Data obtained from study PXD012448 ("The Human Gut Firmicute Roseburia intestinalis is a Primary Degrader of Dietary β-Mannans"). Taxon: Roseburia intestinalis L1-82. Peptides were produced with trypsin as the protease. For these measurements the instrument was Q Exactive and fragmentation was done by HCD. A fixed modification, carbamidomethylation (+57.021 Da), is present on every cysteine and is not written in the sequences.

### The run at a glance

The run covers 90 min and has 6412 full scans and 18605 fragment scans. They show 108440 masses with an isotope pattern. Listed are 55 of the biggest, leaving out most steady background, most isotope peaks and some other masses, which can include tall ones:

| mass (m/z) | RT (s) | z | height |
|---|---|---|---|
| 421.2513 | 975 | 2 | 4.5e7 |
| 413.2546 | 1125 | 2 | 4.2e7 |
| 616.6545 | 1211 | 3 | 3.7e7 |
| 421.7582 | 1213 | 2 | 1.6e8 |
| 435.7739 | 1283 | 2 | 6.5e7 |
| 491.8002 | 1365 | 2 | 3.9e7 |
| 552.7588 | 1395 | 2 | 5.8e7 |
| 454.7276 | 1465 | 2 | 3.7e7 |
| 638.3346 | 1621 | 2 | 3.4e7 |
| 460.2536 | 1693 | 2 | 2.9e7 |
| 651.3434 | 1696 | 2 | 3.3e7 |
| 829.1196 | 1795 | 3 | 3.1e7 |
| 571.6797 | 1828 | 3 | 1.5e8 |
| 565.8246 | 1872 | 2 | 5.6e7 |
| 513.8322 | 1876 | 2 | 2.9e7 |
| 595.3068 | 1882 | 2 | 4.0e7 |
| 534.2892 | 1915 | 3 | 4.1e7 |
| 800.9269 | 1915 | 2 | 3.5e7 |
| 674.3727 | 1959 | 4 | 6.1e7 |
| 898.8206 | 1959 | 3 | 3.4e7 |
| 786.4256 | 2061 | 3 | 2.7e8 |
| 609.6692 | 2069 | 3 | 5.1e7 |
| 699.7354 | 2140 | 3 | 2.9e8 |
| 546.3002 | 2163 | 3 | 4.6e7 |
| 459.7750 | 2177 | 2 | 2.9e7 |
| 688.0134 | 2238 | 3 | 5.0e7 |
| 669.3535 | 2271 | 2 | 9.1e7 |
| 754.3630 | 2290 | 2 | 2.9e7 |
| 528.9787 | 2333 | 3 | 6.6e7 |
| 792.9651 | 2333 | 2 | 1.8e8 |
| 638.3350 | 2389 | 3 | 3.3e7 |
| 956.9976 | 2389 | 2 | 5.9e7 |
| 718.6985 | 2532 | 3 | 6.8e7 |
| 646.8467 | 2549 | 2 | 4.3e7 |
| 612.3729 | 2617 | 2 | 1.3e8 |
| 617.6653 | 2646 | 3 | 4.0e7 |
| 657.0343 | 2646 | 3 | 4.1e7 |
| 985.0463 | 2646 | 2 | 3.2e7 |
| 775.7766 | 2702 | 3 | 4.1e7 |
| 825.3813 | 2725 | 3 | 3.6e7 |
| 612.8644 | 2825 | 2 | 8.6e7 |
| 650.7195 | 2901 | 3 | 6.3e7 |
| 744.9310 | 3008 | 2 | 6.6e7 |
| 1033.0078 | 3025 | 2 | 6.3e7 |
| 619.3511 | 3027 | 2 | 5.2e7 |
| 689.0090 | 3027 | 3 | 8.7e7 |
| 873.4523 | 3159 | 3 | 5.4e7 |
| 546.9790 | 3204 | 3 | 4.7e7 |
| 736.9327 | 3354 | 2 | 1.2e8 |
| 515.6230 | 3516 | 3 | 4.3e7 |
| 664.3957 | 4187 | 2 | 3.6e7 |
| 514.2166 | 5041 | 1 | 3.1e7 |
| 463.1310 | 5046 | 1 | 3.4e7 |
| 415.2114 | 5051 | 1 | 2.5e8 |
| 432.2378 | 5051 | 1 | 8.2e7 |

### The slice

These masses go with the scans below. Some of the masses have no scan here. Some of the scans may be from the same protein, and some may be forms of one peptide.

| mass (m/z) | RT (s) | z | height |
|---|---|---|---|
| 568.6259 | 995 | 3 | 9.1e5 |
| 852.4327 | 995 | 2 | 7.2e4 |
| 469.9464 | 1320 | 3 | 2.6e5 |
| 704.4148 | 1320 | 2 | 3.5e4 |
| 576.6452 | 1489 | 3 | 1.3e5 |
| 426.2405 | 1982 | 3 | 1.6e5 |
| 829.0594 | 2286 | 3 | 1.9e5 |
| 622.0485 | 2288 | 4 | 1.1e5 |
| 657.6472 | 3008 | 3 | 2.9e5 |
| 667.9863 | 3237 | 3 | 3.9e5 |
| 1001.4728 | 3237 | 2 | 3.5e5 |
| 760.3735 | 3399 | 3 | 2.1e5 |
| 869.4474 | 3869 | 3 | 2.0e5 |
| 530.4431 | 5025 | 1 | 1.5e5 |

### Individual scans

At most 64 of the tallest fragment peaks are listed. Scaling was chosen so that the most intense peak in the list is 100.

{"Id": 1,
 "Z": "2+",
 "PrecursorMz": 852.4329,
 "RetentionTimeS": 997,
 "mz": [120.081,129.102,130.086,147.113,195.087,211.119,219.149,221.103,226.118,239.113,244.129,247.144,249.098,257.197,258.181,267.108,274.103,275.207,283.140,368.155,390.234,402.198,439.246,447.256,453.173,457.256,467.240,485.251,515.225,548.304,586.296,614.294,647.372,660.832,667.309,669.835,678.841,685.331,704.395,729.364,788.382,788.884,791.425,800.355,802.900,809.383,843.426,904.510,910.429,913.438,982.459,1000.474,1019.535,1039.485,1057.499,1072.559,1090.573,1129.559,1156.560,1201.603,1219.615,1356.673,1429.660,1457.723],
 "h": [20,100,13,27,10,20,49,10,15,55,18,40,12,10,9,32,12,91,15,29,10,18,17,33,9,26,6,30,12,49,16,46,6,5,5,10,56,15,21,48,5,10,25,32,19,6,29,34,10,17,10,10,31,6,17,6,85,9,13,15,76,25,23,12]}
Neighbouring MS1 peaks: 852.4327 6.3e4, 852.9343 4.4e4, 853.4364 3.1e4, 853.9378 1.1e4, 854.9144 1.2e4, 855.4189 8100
Best match: no reliable match

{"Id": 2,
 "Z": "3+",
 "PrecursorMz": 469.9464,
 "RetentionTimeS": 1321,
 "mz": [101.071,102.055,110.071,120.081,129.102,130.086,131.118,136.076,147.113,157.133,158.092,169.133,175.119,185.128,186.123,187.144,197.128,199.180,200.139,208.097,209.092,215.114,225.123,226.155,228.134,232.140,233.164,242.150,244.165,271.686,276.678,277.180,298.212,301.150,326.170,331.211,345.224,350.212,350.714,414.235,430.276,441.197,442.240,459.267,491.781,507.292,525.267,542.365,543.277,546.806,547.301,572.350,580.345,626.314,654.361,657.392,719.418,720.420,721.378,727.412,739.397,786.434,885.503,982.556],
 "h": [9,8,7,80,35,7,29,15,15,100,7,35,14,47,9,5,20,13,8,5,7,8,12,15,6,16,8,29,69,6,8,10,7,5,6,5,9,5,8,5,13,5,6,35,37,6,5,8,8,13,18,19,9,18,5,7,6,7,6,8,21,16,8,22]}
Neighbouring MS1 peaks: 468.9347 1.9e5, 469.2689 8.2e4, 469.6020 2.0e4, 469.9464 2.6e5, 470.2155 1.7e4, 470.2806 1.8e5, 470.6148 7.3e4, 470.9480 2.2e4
Best match: ALIQPVEDGKIPK
Match confidence: 0.99
Close rivals: none
Marked peaks: 157.133 = a2, 244.165 = y2, 185.128 = b2, 491.781 = y9^2, 129.102 = y1-H2O, 982.556 = y9, 547.301 = y10-NH3^2, 626.314 = internal PVEDGK, 786.434 = y7, 147.113 = y1, 226.155 = y2-H2O, 546.806 = y10-H2O^2, 101.071 = Imm-Q, 542.365 = y5, 885.503 = y8, 102.055 = Imm-E, 130.086 = y1-NH3, 298.212 = b3, 657.392 = y6, 271.686 = y5^2, 326.170 = internal PVE, 414.235 = internal DGKI, 441.197 = internal PVED, 301.150 = internal DGK

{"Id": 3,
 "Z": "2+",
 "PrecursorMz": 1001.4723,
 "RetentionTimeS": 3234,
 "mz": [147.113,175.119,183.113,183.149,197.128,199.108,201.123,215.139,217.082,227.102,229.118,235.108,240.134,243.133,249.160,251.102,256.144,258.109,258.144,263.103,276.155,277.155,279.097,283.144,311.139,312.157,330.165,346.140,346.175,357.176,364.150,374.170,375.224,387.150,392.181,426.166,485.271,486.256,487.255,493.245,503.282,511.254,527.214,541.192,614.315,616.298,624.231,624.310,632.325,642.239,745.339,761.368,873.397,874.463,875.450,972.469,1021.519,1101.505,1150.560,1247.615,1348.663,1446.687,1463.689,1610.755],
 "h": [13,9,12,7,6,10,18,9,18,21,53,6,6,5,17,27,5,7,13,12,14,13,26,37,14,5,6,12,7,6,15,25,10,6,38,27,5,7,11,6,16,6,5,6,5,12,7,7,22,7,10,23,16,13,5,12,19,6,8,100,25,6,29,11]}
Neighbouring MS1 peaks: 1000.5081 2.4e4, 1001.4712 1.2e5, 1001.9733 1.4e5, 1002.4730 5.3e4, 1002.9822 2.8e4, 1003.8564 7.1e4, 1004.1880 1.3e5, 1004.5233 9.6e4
Best match: IDYFDTPEFLEEQVEK
Match confidence: 0.99
Close rivals: none
Marked peaks: 1247.615 = y10, 229.118 = b2, 392.181 = b3, 283.144 = internal YF-CO, 1463.689 = y12, 426.166 = internal DYF, 251.102 = internal DY-CO, 279.097 = internal DY, 1348.663 = y11, 374.170 = b3-H2O, 761.368 = y6, 632.325 = y5, 227.102 = internal PE, 1021.519 = y8, 217.082 = internal DT, 201.123 = a2, 503.282 = y4, 364.150 = internal FDT, 276.155 = y2, 311.139 = internal YF, 258.144 = y2-H2O, 147.113 = y1, 346.140 = internal FDT-H2O, 263.103 = internal FD, 616.298 = internal PEFLE, 487.255 = internal PEFL, 1610.755 = y13, 375.224 = y3, 745.339 = internal PEFLEE, 199.108 = internal TP, 215.139 = internal LE-CO, 1150.560 = y9, 258.109 = internal EQ, 486.256 = y4-NH3, 624.310 = y10^2, 235.108 = internal FD-CO, 387.150 = internal EEQ, 357.176 = internal EQV, 541.192 = internal DYFD, 243.133 = internal LE, 527.214 = internal YFDT, 485.271 = y4-H2O, 614.315 = y5-H2O

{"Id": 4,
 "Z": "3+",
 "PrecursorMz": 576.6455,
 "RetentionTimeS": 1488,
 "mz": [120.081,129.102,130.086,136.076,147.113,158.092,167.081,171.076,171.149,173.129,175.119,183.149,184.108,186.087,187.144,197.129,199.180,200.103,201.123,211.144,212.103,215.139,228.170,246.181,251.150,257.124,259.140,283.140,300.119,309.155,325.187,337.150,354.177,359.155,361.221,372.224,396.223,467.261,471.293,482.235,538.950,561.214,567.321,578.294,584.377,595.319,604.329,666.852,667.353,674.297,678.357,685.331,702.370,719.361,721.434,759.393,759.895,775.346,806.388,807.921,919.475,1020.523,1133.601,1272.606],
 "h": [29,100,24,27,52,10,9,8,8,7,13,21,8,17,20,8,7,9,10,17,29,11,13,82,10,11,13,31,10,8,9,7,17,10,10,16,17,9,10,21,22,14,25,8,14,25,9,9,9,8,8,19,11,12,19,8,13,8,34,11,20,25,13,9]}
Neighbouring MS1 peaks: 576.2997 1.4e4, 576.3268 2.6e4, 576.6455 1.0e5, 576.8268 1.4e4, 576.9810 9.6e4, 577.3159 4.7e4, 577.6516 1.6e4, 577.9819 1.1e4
Best match: LPNAAQLTLSDKDDVK
Match confidence: 0.99
Close rivals: none
Marked peaks: 129.102 = y1-H2O, 246.181 = y2, 147.113 = y1, 806.388 = y7, 283.140 = internal PNA, 567.321 = a6, 595.319 = b6, 1020.523 = y9, 130.086 = y1-NH3, 538.950 = y15^3, 183.149 = a2, 482.235 = internal PNAAQ, 919.475 = y8, 211.144 = b2, 354.177 = internal PNAA, 396.223 = b4, 228.170 = y2-H2O, 1133.601 = y10, 759.895 = y14^2 isotope, 719.361 = y6, 807.921 = y15^2, 257.124 = internal NAA, 702.370 = y13^2, 359.155 = internal DKD, 325.187 = b3, 467.261 = b5, 604.329 = y5, 667.353 = y12^2 isotope, 666.852 = y12^2, 578.294 = b6-NH3, 759.393 = y14^2

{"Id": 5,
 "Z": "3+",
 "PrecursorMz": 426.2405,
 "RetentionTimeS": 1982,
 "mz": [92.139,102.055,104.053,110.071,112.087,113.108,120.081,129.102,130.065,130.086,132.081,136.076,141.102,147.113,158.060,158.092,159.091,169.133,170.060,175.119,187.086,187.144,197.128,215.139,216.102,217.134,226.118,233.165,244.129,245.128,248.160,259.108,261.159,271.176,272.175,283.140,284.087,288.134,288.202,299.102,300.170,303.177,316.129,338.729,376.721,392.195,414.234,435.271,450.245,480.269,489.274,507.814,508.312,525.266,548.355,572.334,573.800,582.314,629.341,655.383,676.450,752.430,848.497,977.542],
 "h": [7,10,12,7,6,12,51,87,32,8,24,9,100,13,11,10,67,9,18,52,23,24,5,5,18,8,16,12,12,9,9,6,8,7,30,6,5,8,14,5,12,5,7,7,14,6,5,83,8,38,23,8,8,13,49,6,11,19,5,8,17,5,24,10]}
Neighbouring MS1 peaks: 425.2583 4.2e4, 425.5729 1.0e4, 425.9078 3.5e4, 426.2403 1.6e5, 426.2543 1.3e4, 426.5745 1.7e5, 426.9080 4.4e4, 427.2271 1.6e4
Best match: LWEGDKIFLR
Match confidence: 0.99
Close rivals: none
Marked peaks: 435.271 = y3, 159.091 = Imm-W, 175.119 = y1, 120.081 = Imm-F, 548.355 = y4, 480.269 = y8-H2O^2, 272.175 = a2, 848.497 = y7, 489.274 = y8^2, 582.314 = y9^2, 676.450 = y5, 288.202 = y2, 300.170 = b2, 244.129 = internal DK, 233.165 = internal IF-CO, 573.800 = y9-NH3^2, 977.542 = y8, 102.055 = Imm-E, 158.092 = y1-NH3, 288.134 = internal WE-CO, 261.159 = internal IF, 316.129 = internal WE, 338.729 = y5^2, 271.176 = y2-NH3, 112.087 = Imm-R-NH3, 414.234 = internal GDKI

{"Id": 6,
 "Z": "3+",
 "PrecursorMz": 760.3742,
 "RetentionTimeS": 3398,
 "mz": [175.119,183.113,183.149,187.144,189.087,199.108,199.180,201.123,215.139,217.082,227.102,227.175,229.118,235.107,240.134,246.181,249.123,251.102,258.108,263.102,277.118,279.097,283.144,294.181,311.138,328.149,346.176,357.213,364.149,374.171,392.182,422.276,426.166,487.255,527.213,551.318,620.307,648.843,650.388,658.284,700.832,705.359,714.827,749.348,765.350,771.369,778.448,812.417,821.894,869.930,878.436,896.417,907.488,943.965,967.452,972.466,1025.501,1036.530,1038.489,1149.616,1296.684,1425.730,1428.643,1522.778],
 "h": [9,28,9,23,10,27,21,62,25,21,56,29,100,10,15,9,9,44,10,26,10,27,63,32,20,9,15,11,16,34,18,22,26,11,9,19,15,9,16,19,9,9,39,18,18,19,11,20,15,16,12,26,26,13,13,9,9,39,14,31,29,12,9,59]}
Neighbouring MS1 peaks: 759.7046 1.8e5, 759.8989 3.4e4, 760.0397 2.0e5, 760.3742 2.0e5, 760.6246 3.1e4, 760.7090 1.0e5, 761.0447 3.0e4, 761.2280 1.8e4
Best match: IDYFDTPEFLEEQVEKFK at M+2
Match confidence: 0.99
Close rivals: none
Marked peaks: 229.118 = b2, 201.123 = a2, 1522.778 = y12, 1036.530 = y8, 374.171 = b3-H2O, 294.181 = y2, 1149.616 = y9, 1296.684 = y10, 426.166 = internal DYF, 907.488 = y7, 422.276 = y3, 812.417 = y13^2, 551.318 = y4, 392.182 = b3, 364.149 = internal FDT, 869.930 = y14^2, 650.388 = y5, 1425.730 = y11, 778.448 = y6, 357.213 = internal VEK, 487.255 = internal PEFL, 328.149 = internal TPE, 527.213 = internal YFDT, 648.843 = y10^2

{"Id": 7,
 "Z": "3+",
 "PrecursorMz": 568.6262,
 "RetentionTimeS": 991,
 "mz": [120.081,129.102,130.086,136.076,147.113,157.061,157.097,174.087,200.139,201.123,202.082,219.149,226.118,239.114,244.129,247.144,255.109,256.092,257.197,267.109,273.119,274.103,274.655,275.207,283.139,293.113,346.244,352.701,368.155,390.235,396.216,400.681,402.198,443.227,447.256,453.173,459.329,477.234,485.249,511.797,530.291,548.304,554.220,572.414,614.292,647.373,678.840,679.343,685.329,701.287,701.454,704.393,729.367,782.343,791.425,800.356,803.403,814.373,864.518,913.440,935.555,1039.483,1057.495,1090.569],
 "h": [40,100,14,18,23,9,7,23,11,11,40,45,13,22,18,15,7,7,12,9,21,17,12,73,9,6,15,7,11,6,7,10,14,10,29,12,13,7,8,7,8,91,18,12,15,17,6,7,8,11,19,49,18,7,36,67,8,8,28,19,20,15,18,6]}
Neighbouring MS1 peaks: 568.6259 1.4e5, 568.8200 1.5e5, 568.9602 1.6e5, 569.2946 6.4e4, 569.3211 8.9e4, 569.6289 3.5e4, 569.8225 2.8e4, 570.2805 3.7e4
Best match: unknown

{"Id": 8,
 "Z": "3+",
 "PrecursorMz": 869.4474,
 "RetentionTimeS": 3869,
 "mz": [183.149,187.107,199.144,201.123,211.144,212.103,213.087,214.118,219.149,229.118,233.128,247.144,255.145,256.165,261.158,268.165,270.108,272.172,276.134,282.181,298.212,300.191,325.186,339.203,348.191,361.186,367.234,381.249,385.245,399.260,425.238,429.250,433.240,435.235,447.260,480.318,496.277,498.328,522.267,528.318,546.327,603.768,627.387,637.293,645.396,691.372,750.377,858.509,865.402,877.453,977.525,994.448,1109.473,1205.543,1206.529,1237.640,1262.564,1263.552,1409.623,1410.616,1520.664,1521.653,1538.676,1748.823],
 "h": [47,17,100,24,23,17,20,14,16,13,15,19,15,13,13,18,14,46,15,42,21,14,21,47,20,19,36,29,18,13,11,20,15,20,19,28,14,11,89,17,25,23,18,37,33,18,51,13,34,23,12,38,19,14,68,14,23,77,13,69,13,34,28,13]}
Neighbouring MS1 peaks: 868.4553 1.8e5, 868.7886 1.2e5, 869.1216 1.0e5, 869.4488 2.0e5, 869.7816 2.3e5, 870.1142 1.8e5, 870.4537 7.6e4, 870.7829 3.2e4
Best match: unidentified
Part of the spectrum fits: VVVSIFVNPIQFGPNEDLDSYPR, 3+, precursor 869.12. Ions: 199.144 = b2, 272.172 = y2, 298.212 = b3, 385.245 = b4, 435.235 = y3, 498.328 = b5, 522.267 = y4, 637.293 = y5, 645.396 = b6, 750.377 = y6, 858.509 = b8, 865.402 = y7, 994.448 = y8, 1205.543 = y10, 1262.564 = y11

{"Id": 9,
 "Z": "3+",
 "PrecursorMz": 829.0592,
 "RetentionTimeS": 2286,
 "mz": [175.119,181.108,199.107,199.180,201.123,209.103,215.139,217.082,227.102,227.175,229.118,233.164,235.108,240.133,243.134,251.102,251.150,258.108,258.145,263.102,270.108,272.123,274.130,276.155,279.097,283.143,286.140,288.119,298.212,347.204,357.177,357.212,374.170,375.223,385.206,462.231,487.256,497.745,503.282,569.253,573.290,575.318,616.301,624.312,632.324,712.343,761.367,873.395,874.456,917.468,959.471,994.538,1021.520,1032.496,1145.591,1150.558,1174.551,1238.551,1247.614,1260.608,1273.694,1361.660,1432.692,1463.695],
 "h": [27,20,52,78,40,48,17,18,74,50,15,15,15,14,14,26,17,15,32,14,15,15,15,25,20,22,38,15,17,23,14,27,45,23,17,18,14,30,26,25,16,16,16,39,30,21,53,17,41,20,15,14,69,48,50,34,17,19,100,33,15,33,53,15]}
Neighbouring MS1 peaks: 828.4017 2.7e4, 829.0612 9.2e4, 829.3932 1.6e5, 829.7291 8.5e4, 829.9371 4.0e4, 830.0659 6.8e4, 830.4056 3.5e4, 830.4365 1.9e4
Relative to scan 3, this peptide measures about 483.23 Da heavier. The peaks in common include scan 3's y4, y5, y6, y8, y9, y10, y10^2 and y12. Moved by the same mass: scan 3's b2 to 712.343 (b6 here).
Best match: HAM(ox)KIDYFDTPEFLEEQVEK
Match confidence: 0.99
Close rivals: none
Marked peaks: 1247.614 = y10, 1021.520 = y8, 761.367 = y6, 209.103 = b2, 374.170 = internal PEF, 874.456 = y7, 624.312 = y10^2, 1150.558 = y9, 258.145 = y2-H2O, 632.324 = y5, 357.212 = y3-H2O, 503.282 = y4, 276.155 = y2, 569.253 = b9^2, 375.223 = y3, 712.343 = b6, 181.108 = a2, 1238.551 = b10, 1174.551 = y19^2, 616.301 = internal PEFLE, 1463.695 = y12, 357.177 = internal EQV, 487.256 = internal PEFL
Likely co-fragmented peptide: IGDVIEATVTNVKPDGKLDITMR, 3+, precursor 829.12. Ions: 175.119 = y1, 286.140 = b3, 385.206 = b4, 1145.591 = y10, 1273.694 = y11

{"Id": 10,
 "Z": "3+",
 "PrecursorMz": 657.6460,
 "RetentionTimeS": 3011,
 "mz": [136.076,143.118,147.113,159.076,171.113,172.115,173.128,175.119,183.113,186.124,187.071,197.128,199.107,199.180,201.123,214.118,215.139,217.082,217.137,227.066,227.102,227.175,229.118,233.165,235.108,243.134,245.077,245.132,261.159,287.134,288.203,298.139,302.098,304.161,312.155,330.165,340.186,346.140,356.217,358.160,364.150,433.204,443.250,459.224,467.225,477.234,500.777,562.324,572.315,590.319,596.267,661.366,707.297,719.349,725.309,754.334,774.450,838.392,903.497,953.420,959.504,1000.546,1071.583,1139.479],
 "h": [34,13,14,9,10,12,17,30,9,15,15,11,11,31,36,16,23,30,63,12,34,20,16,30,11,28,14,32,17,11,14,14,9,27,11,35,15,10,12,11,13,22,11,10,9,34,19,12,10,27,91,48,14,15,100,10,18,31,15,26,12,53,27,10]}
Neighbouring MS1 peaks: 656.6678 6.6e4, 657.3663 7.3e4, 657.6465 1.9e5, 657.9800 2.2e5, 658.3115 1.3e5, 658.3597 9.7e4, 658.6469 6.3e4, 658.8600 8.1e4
Best match: IFSELIEDADIEYERE
Match confidence: 0.99
Close rivals: none
Marked peaks: 725.309 = y5, 596.267 = y4, 330.165 = internal SEL, 136.076 = Imm-Y, 477.234 = b4, 838.392 = y6, 233.165 = a2, 304.161 = y2, 590.319 = b5, 953.420 = y7, 433.204 = y3, 261.159 = b2, 707.297 = y5-H2O, 364.150 = internal FSE, 562.324 = a5, 356.217 = internal ELI, 358.160 = internal IED, 443.250 = internal SELI, 312.155 = internal SEL-H2O, 287.134 = y2-NH3, 459.224 = b4-H2O, 346.140 = internal FSE-H2O, 1139.479 = y9, 302.098 = internal DAD

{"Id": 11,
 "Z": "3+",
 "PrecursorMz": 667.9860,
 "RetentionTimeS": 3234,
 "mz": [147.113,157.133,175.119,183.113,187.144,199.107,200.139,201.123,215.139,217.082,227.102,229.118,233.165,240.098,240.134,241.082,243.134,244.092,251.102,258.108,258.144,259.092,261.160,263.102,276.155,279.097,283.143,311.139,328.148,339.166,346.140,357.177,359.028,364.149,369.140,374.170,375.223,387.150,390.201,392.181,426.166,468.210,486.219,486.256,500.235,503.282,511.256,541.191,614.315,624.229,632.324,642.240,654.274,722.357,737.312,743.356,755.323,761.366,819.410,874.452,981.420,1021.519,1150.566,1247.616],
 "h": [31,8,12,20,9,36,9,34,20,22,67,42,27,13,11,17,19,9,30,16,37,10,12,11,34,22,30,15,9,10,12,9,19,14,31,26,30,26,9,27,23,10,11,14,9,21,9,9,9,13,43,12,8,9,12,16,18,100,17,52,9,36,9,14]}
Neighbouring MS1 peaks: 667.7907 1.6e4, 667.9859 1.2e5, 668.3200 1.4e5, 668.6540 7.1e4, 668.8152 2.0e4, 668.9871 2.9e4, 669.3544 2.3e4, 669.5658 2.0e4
The same neutral mass as scan 3, in a different charge state and at about the same time. Recurring here: scan 3's y2, y3, y4, y5, y6, y8, y9 and y10.
Best match: IDYFDTPEFLEEQVEK
Match confidence: 0.99
Close rivals: none
Marked peaks: 761.366 = y6, 227.102 = internal PE, 874.452 = y7, 632.324 = y5, 229.118 = b2, 258.144 = y2-H2O, 1021.519 = y8, 199.107 = internal TP, 276.155 = y2, 201.123 = a2, 147.113 = y1, 369.140 = internal EEQ-H2O, 375.223 = y3, 283.143 = internal YF-CO, 251.102 = internal DY-CO, 233.165 = internal FL-CO, 392.181 = b3, 387.150 = internal EEQ, 374.170 = b3-H2O, 426.166 = internal DYF, 279.097 = internal DY, 217.082 = internal DT, 503.282 = y4, 215.139 = internal LE-CO, 243.134 = internal LE, 755.323 = b6, 241.082 = internal EE-H2O, 743.356 = y6-H2O, 258.108 = internal EQ, 311.139 = internal YF, 364.149 = internal FDT, 1247.616 = y10, 486.256 = y4-NH3, 240.098 = internal EQ-H2O, 737.312 = b6-H2O, 346.140 = internal FDT-H2O, 261.160 = internal FL, 263.102 = internal FD, 486.219 = internal EEQV, 339.166 = internal EQV-H2O, 259.092 = internal EE, 1150.566 = y9, 981.420 = b8, 357.177 = internal EQV, 614.315 = y5-H2O, 500.235 = internal LEEQ, 390.201 = internal EFL, 541.191 = internal DYFD, 328.148 = internal TPE, 654.274 = b5

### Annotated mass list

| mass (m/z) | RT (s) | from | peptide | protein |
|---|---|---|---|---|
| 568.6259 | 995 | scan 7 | unlabelled | - |
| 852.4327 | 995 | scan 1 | unlabelled | - |
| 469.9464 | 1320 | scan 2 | ALIQPVEDGKIPK | flgD |
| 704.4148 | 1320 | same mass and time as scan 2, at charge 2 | ALIQPVEDGKIPK | flgD |
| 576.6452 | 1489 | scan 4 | LPNAAQLTLSDKDDVK | flgD |
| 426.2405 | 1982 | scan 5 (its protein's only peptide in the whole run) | LWEGDKIFLR | mutX (rests on one peptide) |
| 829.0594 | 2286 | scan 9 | HAM(ox)KIDYFDTPEFLEEQVEK | trpS |
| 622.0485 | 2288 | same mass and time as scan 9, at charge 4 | HAM(ox)KIDYFDTPEFLEEQVEK | trpS |
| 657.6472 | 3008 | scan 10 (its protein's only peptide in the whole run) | IFSELIEDADIEYERE | DUF1292 domain-containing protein (C7GD42) (rests on one peptide) |
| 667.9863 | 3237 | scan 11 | IDYFDTPEFLEEQVEK | trpS |
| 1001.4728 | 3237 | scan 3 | IDYFDTPEFLEEQVEK | trpS |
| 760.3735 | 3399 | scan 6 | IDYFDTPEFLEEQVEKFK at M+2 | trpS |
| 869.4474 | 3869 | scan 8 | unlabelled | - |
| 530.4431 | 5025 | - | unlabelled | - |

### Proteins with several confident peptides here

- Scans 2 and 4: 2 peptides of Basal-body rod modification protein FlgD (flgD, C7GBV5). These scans cover residues 2-14 and 155-170 of its 251 residues.
- Scans 3, 6, 9 and 11: 3 peptides of Tryptophan--tRNA ligase (trpS, C7GGG5). These scans cover residues 347-368 of its 368 residues.